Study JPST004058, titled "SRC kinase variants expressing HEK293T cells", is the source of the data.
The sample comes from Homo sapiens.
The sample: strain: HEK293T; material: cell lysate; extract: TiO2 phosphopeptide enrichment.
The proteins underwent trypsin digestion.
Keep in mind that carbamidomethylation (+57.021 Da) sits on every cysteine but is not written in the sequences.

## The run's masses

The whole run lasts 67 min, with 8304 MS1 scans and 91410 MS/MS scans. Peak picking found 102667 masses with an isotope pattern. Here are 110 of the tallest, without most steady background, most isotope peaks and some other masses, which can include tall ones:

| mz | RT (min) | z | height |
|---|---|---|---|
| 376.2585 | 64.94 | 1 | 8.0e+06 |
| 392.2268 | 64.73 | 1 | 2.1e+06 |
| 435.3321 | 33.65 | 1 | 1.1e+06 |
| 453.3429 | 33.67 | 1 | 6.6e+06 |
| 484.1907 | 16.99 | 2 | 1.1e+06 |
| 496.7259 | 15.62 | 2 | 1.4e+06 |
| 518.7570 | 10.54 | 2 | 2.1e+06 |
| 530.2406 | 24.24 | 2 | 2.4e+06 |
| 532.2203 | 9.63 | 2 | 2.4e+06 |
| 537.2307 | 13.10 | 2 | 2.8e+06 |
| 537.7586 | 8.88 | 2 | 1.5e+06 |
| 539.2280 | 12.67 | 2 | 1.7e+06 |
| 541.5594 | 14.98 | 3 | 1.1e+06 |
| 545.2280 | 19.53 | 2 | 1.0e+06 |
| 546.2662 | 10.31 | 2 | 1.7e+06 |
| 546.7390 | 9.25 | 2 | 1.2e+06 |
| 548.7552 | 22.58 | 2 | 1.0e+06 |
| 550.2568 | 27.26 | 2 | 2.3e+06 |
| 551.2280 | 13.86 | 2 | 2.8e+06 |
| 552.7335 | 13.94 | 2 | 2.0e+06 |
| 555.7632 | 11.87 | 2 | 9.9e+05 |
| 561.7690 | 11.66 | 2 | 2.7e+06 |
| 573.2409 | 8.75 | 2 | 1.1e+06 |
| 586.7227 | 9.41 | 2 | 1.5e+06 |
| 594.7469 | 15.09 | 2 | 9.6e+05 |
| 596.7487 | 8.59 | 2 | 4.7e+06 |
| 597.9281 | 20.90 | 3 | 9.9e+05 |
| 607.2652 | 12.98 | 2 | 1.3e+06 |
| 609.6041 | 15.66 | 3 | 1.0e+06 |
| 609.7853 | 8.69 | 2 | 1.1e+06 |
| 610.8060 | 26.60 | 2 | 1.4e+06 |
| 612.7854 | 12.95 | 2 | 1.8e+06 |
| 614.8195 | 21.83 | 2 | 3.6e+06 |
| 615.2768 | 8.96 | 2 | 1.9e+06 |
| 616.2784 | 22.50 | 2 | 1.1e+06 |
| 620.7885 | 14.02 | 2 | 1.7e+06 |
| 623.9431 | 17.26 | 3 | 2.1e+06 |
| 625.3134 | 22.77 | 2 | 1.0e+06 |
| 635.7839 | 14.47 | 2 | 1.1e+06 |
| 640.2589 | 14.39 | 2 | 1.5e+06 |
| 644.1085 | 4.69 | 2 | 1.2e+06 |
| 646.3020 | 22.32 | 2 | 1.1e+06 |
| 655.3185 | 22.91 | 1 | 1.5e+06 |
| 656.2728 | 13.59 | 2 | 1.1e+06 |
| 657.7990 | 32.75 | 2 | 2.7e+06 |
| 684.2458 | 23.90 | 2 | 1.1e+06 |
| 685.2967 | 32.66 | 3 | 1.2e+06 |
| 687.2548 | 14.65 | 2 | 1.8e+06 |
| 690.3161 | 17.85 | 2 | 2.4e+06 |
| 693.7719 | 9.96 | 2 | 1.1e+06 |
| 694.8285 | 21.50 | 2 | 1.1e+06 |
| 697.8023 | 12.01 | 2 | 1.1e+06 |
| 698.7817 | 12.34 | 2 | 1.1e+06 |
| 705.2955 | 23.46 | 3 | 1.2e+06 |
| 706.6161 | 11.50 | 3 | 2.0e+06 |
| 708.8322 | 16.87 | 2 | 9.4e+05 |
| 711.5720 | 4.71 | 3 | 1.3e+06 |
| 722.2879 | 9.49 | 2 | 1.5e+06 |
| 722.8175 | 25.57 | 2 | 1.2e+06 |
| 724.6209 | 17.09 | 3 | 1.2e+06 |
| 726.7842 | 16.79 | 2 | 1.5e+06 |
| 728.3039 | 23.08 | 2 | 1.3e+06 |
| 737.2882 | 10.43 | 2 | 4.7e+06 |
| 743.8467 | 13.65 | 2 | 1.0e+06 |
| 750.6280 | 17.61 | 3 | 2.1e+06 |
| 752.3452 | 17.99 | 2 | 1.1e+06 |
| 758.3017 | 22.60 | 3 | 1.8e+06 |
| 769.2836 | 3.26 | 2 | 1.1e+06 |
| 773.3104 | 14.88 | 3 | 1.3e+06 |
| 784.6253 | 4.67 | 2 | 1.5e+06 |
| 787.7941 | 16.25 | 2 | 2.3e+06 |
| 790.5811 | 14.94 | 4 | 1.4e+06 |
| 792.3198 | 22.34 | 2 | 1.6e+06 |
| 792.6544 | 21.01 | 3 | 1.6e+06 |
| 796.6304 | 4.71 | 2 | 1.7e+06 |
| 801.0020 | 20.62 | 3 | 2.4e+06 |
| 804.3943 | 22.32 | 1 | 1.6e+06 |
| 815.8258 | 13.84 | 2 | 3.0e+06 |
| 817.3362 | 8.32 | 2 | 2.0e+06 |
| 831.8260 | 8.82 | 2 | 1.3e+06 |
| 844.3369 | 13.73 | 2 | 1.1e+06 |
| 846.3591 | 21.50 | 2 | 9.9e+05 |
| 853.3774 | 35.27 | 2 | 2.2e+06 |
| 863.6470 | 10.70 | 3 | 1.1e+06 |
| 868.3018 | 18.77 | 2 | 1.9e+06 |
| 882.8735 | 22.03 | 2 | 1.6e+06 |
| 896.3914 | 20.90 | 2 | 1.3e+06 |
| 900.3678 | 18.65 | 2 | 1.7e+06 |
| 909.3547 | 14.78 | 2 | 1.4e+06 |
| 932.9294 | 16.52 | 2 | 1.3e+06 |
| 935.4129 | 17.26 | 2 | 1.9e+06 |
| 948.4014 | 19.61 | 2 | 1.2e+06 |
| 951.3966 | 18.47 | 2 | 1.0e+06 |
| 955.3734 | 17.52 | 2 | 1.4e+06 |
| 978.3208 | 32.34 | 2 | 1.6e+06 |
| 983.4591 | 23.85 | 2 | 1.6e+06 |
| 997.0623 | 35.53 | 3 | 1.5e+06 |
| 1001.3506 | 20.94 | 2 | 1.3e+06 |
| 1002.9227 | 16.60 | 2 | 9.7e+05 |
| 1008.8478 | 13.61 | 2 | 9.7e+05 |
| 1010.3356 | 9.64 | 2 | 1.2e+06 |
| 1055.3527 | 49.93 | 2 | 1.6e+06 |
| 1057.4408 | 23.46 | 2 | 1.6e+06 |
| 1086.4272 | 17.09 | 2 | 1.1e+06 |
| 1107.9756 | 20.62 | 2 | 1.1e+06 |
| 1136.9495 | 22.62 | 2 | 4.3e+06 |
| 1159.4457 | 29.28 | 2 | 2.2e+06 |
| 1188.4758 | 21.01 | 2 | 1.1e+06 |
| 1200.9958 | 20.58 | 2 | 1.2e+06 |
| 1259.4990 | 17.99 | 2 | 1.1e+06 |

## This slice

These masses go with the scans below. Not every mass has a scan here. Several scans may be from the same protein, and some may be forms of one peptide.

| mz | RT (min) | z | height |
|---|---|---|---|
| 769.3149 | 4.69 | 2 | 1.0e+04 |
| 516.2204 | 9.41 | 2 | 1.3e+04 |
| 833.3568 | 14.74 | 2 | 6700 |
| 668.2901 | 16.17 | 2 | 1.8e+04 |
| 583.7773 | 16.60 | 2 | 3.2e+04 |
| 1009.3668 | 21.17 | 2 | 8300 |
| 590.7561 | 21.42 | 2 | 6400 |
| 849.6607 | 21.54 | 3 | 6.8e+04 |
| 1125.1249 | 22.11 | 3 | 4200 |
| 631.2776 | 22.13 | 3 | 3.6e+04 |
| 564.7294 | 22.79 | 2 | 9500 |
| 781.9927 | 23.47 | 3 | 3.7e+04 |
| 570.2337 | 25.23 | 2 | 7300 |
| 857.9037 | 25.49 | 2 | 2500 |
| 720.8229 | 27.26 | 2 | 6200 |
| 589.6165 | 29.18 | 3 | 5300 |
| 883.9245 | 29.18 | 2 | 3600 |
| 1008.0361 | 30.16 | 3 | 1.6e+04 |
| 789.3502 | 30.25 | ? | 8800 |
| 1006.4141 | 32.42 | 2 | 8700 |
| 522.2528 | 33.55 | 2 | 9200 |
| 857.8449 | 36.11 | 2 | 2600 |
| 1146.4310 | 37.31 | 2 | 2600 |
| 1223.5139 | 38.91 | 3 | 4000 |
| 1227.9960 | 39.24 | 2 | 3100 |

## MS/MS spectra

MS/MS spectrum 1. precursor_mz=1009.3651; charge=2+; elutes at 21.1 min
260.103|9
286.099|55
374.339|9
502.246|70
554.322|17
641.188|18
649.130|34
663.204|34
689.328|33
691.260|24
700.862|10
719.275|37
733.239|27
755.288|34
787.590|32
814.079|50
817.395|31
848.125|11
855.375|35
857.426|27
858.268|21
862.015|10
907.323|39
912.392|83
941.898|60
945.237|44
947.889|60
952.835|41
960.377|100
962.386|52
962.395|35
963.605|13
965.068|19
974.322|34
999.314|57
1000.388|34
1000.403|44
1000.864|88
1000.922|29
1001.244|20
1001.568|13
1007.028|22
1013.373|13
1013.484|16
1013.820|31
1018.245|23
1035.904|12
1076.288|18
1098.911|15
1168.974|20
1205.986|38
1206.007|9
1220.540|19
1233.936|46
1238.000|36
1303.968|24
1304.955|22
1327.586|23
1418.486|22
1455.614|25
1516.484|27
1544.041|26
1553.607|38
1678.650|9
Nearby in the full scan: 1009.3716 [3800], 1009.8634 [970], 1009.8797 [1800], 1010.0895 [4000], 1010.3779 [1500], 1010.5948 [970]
Shortlist:
1. GHT[Phospho]ASES[Phospho]DEQQWPEEK (0.35)
2. GHT[Phospho]AS[Phospho]ESDEQQWPEEK (0.15)
3. GHTAS[Phospho]ES[Phospho]DEQQWPEEK (0.10)
4. none of these (0.40)
These differ only in where the modification sits.
Protein: Sister chromatid cohesion protein PDS5 homolog B (PDS5B, Q9NTI5), if the peptide is right
Fragment assignments, taking the likeliest candidate: 502.246 y4; 663.204 b6; 945.237 b8 +S[Phospho]D; 1516.484 b12; 1553.607 y12-H2O; 1418.486 b12-H3PO4; 960.377 parent-H3PO4^2; 1000.864 parent-NH3^2

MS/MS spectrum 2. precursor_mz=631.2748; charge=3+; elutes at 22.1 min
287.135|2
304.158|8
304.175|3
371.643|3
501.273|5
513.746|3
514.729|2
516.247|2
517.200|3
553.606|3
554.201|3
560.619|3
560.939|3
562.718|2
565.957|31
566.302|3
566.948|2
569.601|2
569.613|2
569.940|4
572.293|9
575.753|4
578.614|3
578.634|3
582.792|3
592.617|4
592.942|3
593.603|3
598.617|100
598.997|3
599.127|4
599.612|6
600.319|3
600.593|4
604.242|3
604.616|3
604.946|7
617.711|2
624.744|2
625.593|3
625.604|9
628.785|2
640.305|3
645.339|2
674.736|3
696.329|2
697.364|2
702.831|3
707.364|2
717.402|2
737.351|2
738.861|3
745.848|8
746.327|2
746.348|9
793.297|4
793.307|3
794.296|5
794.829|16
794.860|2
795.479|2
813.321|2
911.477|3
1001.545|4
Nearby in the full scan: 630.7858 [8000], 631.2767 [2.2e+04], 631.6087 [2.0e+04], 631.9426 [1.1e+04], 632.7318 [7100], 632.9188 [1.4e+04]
Shortlist:
1. DRES[Phospho]RS[Phospho]PFLKPDER (0.90)
Protein: Splicing factor, arginine/serine-rich 19 (SCAF1, Q9H7N4)
Fragment assignments: 304.158 y2 +ER; 516.247 y4 +PD; 1001.545 y8; 501.273 y8^2; 746.327 y11^2 +S[Phospho]RS[Phospho]; 624.744 b9^2; 794.829 b12^2 +KPD; 287.135 y2-NH3; 793.297 b6-H3PO4; 575.753 b9-H3PO4^2; 745.848 b12-H3PO4^2; 598.617 parent-H3PO4^3; 625.604 parent-NH3^3; 746.348 b12-H3PO4^2 13C

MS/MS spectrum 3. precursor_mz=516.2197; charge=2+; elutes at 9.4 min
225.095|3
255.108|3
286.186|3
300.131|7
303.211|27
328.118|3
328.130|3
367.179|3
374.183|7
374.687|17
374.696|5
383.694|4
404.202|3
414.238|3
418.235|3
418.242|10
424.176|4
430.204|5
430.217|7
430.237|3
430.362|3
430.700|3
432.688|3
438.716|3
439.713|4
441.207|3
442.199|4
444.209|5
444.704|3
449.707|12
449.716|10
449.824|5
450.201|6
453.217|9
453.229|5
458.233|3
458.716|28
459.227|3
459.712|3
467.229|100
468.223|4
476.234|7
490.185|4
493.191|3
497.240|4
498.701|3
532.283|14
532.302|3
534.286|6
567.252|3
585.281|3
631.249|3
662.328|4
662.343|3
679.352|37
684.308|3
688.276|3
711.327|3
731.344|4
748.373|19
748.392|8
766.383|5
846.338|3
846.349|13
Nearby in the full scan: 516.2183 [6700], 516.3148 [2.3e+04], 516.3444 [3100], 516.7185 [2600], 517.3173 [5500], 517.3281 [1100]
Shortlist:
1. GQS[Phospho]FNDKR (0.99)
Protein: Isoform 2 of Disks large homolog 1 (DLG1, Q12959-2)
Fragment assignments: 303.211 y2 +KR; 418.242 y3 +D; 532.283 y4 +N; 679.352 y5 +F; 846.349 y6 +S[Phospho]; 286.186 y2-NH3; 662.328 y5-NH3; 748.373 y6-H3PO4; 374.687 y6-H3PO4^2; 438.716 y7-H3PO4^2; 255.108 b3-H3PO4; 631.249 b6-H3PO4; 467.229 parent-H3PO4^2

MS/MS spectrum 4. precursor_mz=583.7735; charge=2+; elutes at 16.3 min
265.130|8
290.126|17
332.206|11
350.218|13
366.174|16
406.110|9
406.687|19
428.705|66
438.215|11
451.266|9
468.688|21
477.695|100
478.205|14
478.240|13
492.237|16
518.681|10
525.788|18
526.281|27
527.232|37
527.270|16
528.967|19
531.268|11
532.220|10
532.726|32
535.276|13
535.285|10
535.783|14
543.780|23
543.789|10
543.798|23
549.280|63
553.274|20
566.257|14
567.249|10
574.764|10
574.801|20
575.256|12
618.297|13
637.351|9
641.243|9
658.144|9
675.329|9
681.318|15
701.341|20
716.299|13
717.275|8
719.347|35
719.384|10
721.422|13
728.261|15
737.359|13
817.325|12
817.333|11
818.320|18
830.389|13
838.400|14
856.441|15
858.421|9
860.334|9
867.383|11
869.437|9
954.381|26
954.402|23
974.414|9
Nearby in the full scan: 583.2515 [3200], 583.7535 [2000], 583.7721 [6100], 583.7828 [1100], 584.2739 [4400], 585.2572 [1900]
Shortlist:
1. LVHTS[Phospho]PNYR (0.99)
Protein: Probable E3 ubiquitin-protein ligase HERC1 (HERC1, Q15751)
Fragment assignments: 549.280 y4; 817.325 y6 +TS[Phospho]; 954.381 y7 +H; 477.695 y7^2; 527.232 y8^2 +V; 350.218 b3 +LVH; 451.266 b4 +T; 531.268 y4-H2O; 618.297 y5-H3PO4; 719.347 y6-H3PO4; 428.705 y7-H3PO4^2; 468.688 y7-H2O^2; 478.240 y8-H3PO4^2; 332.206 b3-H2O; 974.414 b8-H2O; 574.764 parent-H2O^2; 575.256 parent-NH3^2; 406.110 internal-HTS[Phospho]

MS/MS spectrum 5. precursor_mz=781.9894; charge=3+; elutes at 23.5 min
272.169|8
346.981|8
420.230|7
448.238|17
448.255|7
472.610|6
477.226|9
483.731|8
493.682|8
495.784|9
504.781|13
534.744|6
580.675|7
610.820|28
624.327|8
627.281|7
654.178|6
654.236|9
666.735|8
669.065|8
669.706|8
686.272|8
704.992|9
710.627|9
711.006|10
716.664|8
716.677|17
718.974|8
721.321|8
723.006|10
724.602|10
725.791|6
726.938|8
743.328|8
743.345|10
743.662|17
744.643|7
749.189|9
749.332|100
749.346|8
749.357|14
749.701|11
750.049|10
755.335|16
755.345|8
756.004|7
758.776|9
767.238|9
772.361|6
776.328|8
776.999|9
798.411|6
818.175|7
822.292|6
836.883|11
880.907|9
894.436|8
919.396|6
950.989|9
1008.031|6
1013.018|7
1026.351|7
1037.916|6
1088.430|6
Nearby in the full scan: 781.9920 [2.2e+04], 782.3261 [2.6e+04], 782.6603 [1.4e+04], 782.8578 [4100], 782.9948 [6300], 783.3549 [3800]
Shortlist:
1. TNSS[Phospho]DSERS[Phospho]PDLGHSTQIPR (0.30)
2. TNS[Phospho]SDSERS[Phospho]PDLGHSTQIPR (0.15)
3. T[Phospho]NSSDSERS[Phospho]PDLGHSTQIPR (0.15)
4. TNSSDS[Phospho]ERS[Phospho]PDLGHSTQIPR (0.15)
5. none of these (0.25)
These differ only in where the modification sits.
Protein: Phosphofurin acidic cluster sorting protein 1 (PACS1, Q6VY07), if the peptide is right
Fragment assignments, taking the likeliest candidate: 272.169 y2 +PR; 448.238 y8^2; 504.781 y9^2 +L; 610.820 y11^2 +PD; 772.361 y13^2 +RS[Phospho]; 836.883 y14^2 +E; 822.292 b14^2; 495.784 y9-H2O^2; 654.178 b6-H2O; 1026.351 b9-H3PO4; 749.332 parent-H3PO4^3; 776.328 parent-NH3^3

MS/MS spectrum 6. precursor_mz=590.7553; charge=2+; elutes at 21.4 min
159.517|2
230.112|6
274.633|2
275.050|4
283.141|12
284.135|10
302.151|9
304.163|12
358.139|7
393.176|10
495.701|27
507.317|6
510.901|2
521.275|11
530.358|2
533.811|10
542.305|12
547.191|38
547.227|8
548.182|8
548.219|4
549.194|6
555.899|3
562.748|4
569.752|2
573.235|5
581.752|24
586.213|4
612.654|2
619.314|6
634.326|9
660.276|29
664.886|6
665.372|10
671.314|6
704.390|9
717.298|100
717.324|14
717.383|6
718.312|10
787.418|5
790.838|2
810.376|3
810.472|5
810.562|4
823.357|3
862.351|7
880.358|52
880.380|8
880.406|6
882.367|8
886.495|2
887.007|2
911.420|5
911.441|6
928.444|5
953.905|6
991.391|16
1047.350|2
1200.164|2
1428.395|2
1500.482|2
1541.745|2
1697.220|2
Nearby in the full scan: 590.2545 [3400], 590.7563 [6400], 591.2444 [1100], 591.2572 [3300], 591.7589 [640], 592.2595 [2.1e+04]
Shortlist:
1. ATQYGIY[Phospho]ER (0.99)
Protein: Palmitoyltransferase ZDHHC17 (ZDHHC17, Q8IUH5)
Fragment assignments: 304.163 y2 +ER; 547.191 y3 +Y[Phospho]; 660.276 y4 +I; 717.298 y5 +G; 880.358 y6 +Y; 634.326 b6; 862.351 y6-H2O; 991.391 y7-NH3; 495.701 y7-H2O^2; 283.141 b3-H2O; 581.752 parent-H2O^2; 230.112 internal-TQ; 393.176 internal-TQY

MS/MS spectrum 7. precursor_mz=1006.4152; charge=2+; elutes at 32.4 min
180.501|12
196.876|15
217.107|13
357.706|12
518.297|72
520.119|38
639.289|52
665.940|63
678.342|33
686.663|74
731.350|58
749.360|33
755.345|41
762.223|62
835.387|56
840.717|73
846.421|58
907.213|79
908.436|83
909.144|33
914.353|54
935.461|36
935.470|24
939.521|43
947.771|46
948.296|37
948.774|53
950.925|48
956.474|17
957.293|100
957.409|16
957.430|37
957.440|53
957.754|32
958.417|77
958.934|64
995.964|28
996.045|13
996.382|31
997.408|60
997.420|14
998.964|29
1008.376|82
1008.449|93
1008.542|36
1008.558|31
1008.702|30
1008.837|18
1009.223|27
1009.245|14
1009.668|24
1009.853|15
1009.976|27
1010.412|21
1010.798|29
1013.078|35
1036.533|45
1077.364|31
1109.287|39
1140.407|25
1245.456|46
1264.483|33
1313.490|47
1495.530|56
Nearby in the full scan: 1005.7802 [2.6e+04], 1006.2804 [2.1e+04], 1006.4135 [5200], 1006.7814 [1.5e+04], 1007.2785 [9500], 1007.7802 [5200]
Shortlist:
1. KGSS[Phospho]GNAS[Phospho]EVSVACLTER (0.20)
2. KGS[Phospho]SGNAS[Phospho]EVSVACLTER (0.20)
3. KGS[Phospho]S[Phospho]GNASEVSVACLTER (0.15)
4. none of these (0.45)
These differ only in where the modification sits.
Protein: Cytospin-A (SPECC1L, Q69YQ0), if the peptide is right
Fragment assignments, taking the likeliest candidate: 518.297 y4; 749.360 y6 +AC; 935.461 y8 +SV; 1077.364 b10; 731.350 y6-H2O; 1245.456 b12-H2O; 957.430 parent-H3PO4^2; 997.408 parent-H2O^2

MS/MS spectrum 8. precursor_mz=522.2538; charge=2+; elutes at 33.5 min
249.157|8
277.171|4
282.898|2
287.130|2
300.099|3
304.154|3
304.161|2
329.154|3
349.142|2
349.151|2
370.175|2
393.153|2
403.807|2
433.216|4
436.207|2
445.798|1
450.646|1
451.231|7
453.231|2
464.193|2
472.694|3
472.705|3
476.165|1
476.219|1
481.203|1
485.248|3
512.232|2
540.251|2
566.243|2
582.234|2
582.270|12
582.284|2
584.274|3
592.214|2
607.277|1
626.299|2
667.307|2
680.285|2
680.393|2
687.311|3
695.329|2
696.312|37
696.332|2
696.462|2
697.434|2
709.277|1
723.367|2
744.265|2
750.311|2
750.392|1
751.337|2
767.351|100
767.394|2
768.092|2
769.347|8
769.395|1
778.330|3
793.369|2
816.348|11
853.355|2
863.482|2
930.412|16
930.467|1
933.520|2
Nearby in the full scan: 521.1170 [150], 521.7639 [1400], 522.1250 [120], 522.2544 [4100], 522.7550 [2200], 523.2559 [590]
Shortlist:
1. LYANMFER (0.99)
Protein: Peptidyl-prolyl cis-trans isomerase FKBP4 (FKBP4, Q02790)
Fragment assignments: 304.161 y2 +ER; 451.231 y3 +F; 582.270 y4 +M; 696.312 y5 +N; 767.351 y6 +A; 930.412 y7 +Y; 433.216 y3-H2O; 249.157 a2; 349.151 internal-YAN; 464.193 internal-ANMF

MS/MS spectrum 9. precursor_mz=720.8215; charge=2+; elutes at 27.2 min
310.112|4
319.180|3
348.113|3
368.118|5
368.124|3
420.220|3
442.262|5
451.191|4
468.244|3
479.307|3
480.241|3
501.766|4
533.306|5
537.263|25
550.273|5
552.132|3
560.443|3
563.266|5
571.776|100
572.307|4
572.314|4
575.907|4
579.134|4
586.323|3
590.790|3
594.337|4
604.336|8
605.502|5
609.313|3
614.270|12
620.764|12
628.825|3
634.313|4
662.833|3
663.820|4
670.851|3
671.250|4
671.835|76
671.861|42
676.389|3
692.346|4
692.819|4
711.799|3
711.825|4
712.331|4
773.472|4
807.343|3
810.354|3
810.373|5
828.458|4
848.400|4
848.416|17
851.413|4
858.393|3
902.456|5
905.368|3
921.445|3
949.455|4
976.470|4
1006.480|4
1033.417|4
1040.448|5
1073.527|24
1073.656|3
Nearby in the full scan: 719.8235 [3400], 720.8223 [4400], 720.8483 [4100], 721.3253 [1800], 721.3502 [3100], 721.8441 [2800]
Shortlist:
1. SLS[Phospho]PQEDALTGSR (0.99)
Protein: Molybdenum cofactor sulfurase (MOCOS, Q96EN8)
Fragment assignments: 420.220 y4; 533.306 y5 +L; 604.336 y6 +A; 848.416 y8 +ED; 976.470 y9 +Q; 1073.527 y10 +P; 537.263 y10^2; 620.764 y11^2 +S[Phospho]; 368.124 b3 +SLS[Phospho]; 586.323 y6-H2O; 571.776 y11-H3PO4^2; 810.354 b8-H3PO4; 671.835 parent-H3PO4^2; 711.825 parent-H2O^2; 712.331 parent-H2O^2 13C

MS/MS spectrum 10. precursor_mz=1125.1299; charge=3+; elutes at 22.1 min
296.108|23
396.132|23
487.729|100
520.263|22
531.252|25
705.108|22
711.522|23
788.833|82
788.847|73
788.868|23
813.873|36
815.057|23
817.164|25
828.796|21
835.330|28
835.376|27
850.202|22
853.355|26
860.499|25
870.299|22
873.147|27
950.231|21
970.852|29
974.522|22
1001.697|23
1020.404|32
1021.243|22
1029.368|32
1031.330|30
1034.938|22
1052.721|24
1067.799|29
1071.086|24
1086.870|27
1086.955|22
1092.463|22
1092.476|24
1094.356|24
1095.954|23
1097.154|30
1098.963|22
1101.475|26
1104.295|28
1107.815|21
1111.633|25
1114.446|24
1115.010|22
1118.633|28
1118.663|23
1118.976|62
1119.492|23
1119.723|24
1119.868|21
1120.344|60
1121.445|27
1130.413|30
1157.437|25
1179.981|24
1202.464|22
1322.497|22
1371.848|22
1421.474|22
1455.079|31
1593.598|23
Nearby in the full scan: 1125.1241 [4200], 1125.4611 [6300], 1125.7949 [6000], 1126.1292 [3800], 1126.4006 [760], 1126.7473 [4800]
Shortlist:
1. QPGSTAQY[Phospho]DAGAGSPEAEPTDSDSPPSSSADASR (0.45)
2. YCDCCYCEFFGHGGPPAAPTSRNYAEMR (0.10)
3. QPGS[Phospho]TAQYDAGAGSPEAEPTDSDSPPSSSADASR (0.05)
4. none of these (0.40)
Protein: Cyclin-G-associated kinase (GAK, O14976), if the peptide is right
Fragment assignments, taking the likeliest candidate: 487.729 y10^2; 531.252 y11^2 +S; 788.833 y16^2; 853.355 y17^2 +E; 1092.463 parent-H3PO4^3

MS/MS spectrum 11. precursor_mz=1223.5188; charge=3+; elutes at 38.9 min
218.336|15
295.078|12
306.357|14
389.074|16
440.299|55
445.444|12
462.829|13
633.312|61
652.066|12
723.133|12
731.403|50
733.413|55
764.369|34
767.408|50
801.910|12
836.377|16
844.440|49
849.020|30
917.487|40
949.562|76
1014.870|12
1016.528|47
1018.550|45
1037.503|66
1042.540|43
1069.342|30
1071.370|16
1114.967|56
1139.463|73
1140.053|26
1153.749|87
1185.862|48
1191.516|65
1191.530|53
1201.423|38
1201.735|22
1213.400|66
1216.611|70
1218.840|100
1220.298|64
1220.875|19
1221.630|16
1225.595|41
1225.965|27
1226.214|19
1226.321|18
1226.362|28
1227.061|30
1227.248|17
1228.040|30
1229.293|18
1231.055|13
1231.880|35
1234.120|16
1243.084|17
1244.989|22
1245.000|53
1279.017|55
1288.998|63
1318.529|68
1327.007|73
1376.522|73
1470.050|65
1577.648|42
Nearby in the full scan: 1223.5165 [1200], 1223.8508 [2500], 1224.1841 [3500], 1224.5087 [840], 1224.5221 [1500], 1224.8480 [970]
Shortlist:
1. AALLAQYADVTDEEDEADEKDDS[Phospho]GATTMNIGSDK (0.40)
2. AALLAQYADVTDEEDEADEKDDSGAT[Phospho]TMNIGSDK (0.15)
3. none of these (0.45)
These differ only in where the modification sits.
Protein: Coiled-coil domain-containing protein 43 (CCDC43, Q96MW1), if the peptide is right
Fragment assignments, taking the likeliest candidate: 633.312 y6; 764.369 y7 +M; 1037.503 y10 +ATT; 1376.522 y13 +DS[Phospho]G; 1327.007 y24^2; 731.403 b7; 917.487 b9 +AD; 1016.528 b10 +V; 1279.017 b23-H2O^2

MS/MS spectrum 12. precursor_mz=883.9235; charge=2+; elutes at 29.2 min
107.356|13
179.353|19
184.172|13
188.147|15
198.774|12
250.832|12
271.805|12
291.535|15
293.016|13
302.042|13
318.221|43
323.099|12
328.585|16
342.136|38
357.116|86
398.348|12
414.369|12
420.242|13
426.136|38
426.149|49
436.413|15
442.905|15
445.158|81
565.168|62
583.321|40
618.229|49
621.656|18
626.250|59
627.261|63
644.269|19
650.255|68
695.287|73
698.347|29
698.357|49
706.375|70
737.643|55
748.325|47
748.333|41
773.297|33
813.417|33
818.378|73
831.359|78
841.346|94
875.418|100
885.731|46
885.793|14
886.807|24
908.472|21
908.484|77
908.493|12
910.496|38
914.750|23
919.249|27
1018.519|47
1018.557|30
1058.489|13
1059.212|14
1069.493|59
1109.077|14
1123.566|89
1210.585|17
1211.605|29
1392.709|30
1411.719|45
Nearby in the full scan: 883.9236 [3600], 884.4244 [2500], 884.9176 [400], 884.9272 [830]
Shortlist:
1. IY[Phospho]SLSSQPIDHEGIK (0.90)
Protein: Phosphofurin acidic cluster sorting protein 1 (PACS1, Q6VY07)
Fragment assignments: 583.321 y5; 698.347 y6 +D; 908.484 y8 +PI; 1123.566 y10 +SQ; 1210.585 y11 +S; 357.116 b2 +IY[Phospho]; 644.269 b5 +SLS; 1069.493 b9; 1018.519 y9-H2O; 1392.709 y13-H2O; 818.378 y14-H2O^2; 426.136 b3-H2O; 626.250 b5-H2O; 841.346 b7-H2O; 875.418 parent-NH3^2

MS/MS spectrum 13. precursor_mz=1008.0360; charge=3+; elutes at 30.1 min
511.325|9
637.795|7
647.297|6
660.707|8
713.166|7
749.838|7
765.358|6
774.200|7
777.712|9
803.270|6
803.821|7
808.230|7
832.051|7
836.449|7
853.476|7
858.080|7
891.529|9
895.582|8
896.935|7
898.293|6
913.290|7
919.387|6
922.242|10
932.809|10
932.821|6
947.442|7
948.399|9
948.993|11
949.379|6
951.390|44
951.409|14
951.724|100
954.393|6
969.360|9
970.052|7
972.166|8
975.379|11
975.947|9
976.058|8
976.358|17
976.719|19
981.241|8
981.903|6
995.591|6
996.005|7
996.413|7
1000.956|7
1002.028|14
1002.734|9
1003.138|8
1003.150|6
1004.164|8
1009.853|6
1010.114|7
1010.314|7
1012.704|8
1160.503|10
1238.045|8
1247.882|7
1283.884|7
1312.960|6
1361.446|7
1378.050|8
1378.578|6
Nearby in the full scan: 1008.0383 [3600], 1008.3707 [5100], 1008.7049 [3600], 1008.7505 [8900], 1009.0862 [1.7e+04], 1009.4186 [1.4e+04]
Shortlist: no reliable match

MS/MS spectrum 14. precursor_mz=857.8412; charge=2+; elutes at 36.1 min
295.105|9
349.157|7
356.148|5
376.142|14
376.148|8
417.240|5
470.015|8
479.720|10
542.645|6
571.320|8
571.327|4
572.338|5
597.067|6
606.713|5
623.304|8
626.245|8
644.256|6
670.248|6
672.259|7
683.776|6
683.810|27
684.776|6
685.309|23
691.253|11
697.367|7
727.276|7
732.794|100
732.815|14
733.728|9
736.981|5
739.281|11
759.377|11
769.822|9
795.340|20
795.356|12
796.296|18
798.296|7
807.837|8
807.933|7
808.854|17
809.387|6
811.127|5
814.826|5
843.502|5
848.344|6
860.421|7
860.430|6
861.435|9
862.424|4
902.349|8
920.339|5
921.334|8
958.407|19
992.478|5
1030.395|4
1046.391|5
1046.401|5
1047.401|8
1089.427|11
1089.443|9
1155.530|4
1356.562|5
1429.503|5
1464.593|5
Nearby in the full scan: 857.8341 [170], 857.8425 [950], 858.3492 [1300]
Shortlist:
1. SYPDYMYGS[Phospho]PGELR (0.90)
Protein: Homeobox protein Hox-C9 (HOXC9, P31274)
Fragment assignments: 417.240 y3 +ELR; 571.320 y5 +PG; 795.340 y7 +GS[Phospho]; 958.407 y8 +Y; 1089.443 y9 +M; 1464.593 y12 +PDY; 732.794 y12^2; 626.245 b5; 920.339 b7 +MY; 697.367 y7-H3PO4; 860.430 y8-H3PO4; 683.810 y12-H3PO4^2; 739.281 b6-H2O; 902.349 b7-H2O; 1046.391 b9-H3PO4; 808.854 parent-H3PO4^2; 376.148 internal-YPD; 727.276 internal-PDYMYG

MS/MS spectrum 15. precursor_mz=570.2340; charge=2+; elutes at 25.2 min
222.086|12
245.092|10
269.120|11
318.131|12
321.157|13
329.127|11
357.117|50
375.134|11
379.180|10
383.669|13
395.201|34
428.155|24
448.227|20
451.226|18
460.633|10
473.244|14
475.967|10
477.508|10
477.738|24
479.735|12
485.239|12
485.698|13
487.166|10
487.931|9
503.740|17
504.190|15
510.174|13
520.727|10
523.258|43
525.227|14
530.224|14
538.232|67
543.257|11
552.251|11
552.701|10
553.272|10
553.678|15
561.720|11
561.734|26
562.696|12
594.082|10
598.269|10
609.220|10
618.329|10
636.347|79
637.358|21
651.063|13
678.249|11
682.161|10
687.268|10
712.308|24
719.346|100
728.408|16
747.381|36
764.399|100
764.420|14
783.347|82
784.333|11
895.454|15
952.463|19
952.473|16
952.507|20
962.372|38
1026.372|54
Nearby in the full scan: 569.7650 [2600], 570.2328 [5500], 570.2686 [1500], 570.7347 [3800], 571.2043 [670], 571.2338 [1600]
Shortlist:
1. LY[Phospho]ANM[Oxidation]FER (0.99)
Protein: Peptidyl-prolyl cis-trans isomerase FKBP4 (FKBP4, Q02790)
Fragment assignments: 451.226 y3 +FER; 598.269 y4 +M[Oxidation]; 712.308 y5 +N; 783.347 y6 +A; 1026.372 y7 +Y[Phospho]; 357.117 b2 +LY[Phospho]; 428.155 b3 +A; 719.346 y6-CH4SO; 383.669 y6-NH3^2; 962.372 y7-CH4SO; 329.127 a2; 538.232 parent-CH4SO^2; 561.720 parent-NH3^2

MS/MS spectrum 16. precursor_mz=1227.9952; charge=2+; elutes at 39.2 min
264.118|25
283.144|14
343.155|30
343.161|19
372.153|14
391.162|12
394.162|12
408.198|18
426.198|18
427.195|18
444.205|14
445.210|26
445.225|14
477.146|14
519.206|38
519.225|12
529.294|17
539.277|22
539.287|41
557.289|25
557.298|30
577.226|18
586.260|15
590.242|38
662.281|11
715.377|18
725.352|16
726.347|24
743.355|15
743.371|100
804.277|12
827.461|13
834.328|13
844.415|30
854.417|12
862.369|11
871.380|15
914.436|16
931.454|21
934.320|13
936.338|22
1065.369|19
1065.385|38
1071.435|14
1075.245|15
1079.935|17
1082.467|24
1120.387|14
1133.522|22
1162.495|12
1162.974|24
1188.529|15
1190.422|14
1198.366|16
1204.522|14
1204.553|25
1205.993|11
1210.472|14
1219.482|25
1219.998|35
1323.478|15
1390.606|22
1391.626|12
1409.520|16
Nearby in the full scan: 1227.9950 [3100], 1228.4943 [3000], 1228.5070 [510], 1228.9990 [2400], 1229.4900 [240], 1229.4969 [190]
Shortlist:
1. DNLTLWTSDSAGEECDAAEGAEN (0.99)
Protein: 14-3-3 protein theta (YWHAQ, P27348)
Fragment assignments: 519.206 y5; 590.242 y6 +A; 936.338 y9 +CDA; 1065.385 y10 +E; 1409.520 y14; 343.161 b3 +DNL; 444.205 b4 +T; 557.289 b5 +L; 743.371 b6 +W; 844.415 b7 +T; 931.454 b8 +S; 1133.522 b10 +DS; 1204.553 b11 +A; 1390.606 b13 +GE; 372.153 y4-H2O; 426.198 b4-H2O; 539.287 b5-H2O; 725.352 b6-H2O; 726.347 b6-NH3; 914.436 b8-NH3; 715.377 a6; 1219.482 parent-NH3^2

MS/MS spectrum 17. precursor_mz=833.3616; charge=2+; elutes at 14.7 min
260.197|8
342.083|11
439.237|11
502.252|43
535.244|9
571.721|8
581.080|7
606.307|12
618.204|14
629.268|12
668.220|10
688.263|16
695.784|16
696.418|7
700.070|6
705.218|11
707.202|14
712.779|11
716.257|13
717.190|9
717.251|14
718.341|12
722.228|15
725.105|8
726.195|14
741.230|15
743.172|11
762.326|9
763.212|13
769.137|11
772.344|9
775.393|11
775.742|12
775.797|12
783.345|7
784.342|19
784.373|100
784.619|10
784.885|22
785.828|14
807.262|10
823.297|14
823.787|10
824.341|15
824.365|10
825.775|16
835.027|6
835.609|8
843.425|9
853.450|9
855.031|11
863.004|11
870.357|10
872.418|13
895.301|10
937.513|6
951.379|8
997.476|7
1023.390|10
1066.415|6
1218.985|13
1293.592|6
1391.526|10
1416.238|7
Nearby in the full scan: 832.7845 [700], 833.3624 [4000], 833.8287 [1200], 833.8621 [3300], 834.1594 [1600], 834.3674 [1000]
Shortlist:
1. RLADSGDGAGPS[Phospho]PEEK (0.85)
2. none of these (0.15)
Protein: G-patch domain and KOW motifs-containing protein (GPKOW, Q92917)
Fragment assignments: 502.252 y4; 951.379 y9; 1066.415 y10 +D; 772.344 b8; 997.476 b11 +AGP; 695.784 b14^2 +S[Phospho]PE; 439.237 b4-NH3; 784.373 parent-H3PO4^2; 824.365 parent-H2O^2

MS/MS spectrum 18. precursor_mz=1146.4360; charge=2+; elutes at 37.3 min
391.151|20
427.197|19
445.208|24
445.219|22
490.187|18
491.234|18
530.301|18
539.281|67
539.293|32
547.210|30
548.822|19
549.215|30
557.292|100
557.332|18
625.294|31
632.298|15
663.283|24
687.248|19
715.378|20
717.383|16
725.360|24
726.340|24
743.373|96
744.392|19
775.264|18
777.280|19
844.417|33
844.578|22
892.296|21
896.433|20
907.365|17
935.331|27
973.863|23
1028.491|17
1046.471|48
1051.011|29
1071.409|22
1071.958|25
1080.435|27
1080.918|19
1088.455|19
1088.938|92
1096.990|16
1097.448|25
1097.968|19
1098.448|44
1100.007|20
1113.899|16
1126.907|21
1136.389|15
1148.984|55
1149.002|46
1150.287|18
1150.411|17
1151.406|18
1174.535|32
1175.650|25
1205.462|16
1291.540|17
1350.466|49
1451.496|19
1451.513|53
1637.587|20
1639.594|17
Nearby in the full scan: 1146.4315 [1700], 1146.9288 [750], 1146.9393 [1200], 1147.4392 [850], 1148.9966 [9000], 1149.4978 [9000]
Compared with scan 16, this peptide measures about 163.12 Da lighter. Recurring here: that scan's b5, b6 and b7.
Shortlist:
1. DNLTLWTSDS[Phospho]AGEECDAAEGA (0.55)
2. none of these (0.45)
Protein: 14-3-3 protein theta (YWHAQ, P27348), if the peptide is right
Fragment assignments: 557.292 b5; 743.373 b6 +W; 844.417 b7 +T; 1046.471 b9 +SD; 1350.466 y14-H3PO4; 1451.513 y15-H3PO4; 1637.587 y16-H3PO4; 539.281 b5-H2O; 725.360 b6-H2O; 726.340 b6-NH3; 715.378 a6; 1097.448 parent-H3PO4^2

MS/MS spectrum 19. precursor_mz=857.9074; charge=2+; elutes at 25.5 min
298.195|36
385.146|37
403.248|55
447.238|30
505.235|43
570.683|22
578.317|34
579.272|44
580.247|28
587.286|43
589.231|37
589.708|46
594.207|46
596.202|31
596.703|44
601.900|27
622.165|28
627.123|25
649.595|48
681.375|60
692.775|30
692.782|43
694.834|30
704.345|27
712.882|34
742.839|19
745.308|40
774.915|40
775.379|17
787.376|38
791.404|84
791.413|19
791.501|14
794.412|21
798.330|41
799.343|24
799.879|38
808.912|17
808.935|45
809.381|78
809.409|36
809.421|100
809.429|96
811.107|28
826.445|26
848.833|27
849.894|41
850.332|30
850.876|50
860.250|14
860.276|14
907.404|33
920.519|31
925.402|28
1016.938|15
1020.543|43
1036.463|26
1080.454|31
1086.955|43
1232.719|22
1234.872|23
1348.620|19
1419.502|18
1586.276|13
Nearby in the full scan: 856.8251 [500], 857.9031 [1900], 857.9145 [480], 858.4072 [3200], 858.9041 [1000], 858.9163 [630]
Shortlist:
1. S[Phospho]GEELVTKPVGGNYGK (0.80)
2. none of these (0.20)
Protein: Eukaryotic translation initiation factor 3 subunit C-like protein (EIF3CL, B5ME19) (or a close relative), if the peptide is right
Fragment assignments: 791.404 y8; 1020.543 y10 +TK; 1232.719 y12 +LV; 681.375 y13^2 +E; 596.202 b5; 1348.620 b13; 826.445 b8-H3PO4; 808.912 parent-H3PO4^2

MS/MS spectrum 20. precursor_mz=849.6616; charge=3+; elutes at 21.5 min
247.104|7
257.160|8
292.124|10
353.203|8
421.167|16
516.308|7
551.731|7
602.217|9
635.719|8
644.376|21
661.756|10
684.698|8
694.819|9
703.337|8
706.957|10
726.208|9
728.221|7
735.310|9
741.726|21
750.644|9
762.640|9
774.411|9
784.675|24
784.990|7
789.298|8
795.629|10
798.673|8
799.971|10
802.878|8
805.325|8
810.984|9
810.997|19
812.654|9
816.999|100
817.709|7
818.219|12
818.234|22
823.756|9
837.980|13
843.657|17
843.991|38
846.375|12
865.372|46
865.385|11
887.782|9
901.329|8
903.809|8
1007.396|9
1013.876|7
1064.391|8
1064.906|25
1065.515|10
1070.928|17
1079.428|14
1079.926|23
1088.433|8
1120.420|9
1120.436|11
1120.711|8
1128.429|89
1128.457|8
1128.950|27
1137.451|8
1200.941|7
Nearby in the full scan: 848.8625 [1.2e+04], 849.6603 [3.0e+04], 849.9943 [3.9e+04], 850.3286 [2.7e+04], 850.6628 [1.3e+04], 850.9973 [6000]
Shortlist:
1. YQEDS[Phospho]DPERS[Phospho]DYEEQQLQK (0.95)
Protein: RNA demethylase ALKBH5 (ALKBH5, Q6P6C2)
Fragment assignments: 516.308 y4; 644.376 y5 +Q; 1065.515 y8 +YEE; 865.372 y13^2; 1128.429 y17^2; 292.124 b2 +YQ; 421.167 b3 +E; 818.219 b6 +DS[Phospho]D; 741.726 b11^2; 887.782 b13^2 +YE; 1200.941 b18^2; 257.160 y2-H2O; 703.337 y11-H3PO4^2; 1079.428 y17-H3PO4^2; 551.731 b9-H3PO4^2; 816.999 parent-H3PO4^3; 843.657 parent-H2O^3; 843.991 parent-NH3^3; 1079.926 y17-H3PO4^2 13C

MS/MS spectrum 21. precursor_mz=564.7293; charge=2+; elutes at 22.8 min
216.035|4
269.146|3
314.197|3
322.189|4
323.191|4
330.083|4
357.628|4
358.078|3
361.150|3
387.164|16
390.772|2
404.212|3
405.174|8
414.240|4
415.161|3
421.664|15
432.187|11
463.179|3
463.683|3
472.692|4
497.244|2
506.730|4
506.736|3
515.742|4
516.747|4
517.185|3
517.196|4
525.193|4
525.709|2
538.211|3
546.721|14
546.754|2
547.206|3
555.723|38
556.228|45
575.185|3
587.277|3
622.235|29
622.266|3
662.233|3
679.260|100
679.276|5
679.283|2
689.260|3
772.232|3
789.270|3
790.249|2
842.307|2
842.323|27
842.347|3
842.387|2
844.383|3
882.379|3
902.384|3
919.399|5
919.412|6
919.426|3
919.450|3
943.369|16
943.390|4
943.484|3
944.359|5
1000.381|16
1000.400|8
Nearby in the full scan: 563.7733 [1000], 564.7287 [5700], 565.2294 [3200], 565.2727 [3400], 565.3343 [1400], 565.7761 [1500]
Shortlist:
1. QGTYGGY[Phospho]FR (0.99)
Protein: Eukaryotic translation initiation factor 3 subunit C-like protein (EIF3CL, B5ME19) (or a close relative)
Fragment assignments: 322.189 y2 +FR; 622.235 y4 +GY[Phospho]; 679.260 y5 +G; 842.323 y6 +Y; 421.664 y6^2; 943.369 y7 +T; 1000.400 y8 +G; 662.233 y5-NH3; 463.179 y7-H2O^2; 463.683 y7-NH3^2; 432.187 b4-H2O; 547.206 b6-NH3; 789.270 b7-H2O; 790.249 b7-NH3; 515.742 parent-H3PO4^2; 555.723 parent-H2O^2; 358.078 internal-GGY[Phospho]; 556.228 parent-H2O^2 13C

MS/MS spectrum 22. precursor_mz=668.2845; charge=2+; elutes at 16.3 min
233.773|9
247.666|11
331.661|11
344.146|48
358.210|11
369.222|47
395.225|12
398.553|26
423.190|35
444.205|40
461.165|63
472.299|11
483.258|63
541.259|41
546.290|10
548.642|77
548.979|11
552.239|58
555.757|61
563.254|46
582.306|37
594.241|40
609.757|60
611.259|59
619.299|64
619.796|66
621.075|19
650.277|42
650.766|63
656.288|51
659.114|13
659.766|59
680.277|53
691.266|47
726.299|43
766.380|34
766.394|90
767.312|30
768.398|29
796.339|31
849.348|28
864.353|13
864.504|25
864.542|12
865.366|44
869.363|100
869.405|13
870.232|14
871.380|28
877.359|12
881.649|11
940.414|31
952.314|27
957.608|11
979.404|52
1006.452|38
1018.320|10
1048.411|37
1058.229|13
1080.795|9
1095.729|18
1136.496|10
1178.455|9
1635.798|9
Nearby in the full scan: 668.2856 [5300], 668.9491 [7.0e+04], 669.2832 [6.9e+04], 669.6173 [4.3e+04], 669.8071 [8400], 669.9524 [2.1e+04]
Shortlist:
1. LEDNPSSGS[Phospho]PPR (0.80)
2. LEDNPSS[Phospho]GSPPR (0.05)
These differ only in where the modification sits.
Protein: CTD small phosphatase-like protein 2 (CTDSPL2, Q05D32)
Fragment assignments, taking the likeliest candidate: 369.222 y3 +PPR; 680.277 y6 +SGS[Phospho]; 767.312 y7 +S; 864.353 y8 +P; 656.288 b6; 582.306 y6-H3PO4; 766.380 y8-H3PO4; 552.239 b5-NH3; 726.299 b7-NH3; 869.363 b9-H3PO4; 619.299 parent-H3PO4^2; 659.766 parent-NH3^2; 619.796 parent-H3PO4^2 13C

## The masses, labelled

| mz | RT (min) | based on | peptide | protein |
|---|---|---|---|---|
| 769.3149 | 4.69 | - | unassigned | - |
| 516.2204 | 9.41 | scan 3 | GQS[Phospho]FNDKR | DLG1 |
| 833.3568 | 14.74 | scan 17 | RLADSGDGAGPS[Phospho]PEEK | GPKOW |
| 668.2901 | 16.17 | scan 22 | LEDNPSSGS[Phospho]PPR (site uncertain) | CTDSPL2 |
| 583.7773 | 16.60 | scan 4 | LVHTS[Phospho]PNYR | HERC1 |
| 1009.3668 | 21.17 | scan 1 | GHT[Phospho]ASES[Phospho]DEQQWPEEK (only a guess) | PDS5B, if the peptide is right |
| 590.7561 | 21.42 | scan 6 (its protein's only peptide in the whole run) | ATQYGIY[Phospho]ER | ZDHHC17 (rests on one peptide) |
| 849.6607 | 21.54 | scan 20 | YQEDS[Phospho]DPERS[Phospho]DYEEQQLQK | ALKBH5 |
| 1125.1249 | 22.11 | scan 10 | QPGSTAQY[Phospho]DAGAGSPEAEPTDSDSPPSSSADASR (only a guess) | GAK, if the peptide is right |
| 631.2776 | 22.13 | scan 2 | DRES[Phospho]RS[Phospho]PFLKPDER | SCAF1 |
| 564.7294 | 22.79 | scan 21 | QGTYGGY[Phospho]FR | EIF3CL (or a close relative) |
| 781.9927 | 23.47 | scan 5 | TNSS[Phospho]DSERS[Phospho]PDLGHSTQIPR (only a guess) | PACS1, if the peptide is right |
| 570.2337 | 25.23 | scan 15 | LY[Phospho]ANM[Oxidation]FER | FKBP4 |
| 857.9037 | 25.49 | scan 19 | S[Phospho]GEELVTKPVGGNYGK (uncertain) | EIF3CL (or a close relative), if the peptide is right |
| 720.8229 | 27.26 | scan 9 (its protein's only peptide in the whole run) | SLS[Phospho]PQEDALTGSR | MOCOS (rests on one peptide) |
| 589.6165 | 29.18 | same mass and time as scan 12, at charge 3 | IY[Phospho]SLSSQPIDHEGIK | PACS1 |
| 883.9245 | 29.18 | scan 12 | IY[Phospho]SLSSQPIDHEGIK | PACS1 |
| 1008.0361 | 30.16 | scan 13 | unassigned | - |
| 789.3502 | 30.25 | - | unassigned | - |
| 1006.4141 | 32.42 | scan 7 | KGSS[Phospho]GNAS[Phospho]EVSVACLTER (only a guess) | SPECC1L, if the peptide is right |
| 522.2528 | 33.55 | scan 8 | LYANMFER | FKBP4 |
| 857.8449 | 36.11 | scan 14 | SYPDYMYGS[Phospho]PGELR | HOXC9 |
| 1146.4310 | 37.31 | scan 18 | DNLTLWTSDS[Phospho]AGEECDAAEGA (uncertain) | YWHAQ, if the peptide is right |
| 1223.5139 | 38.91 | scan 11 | AALLAQYADVTDEEDEADEKDDS[Phospho]GATTMNIGSDK (only a guess) | CCDC43, if the peptide is right |
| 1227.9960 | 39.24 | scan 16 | DNLTLWTSDSAGEECDAAEGAEN | YWHAQ |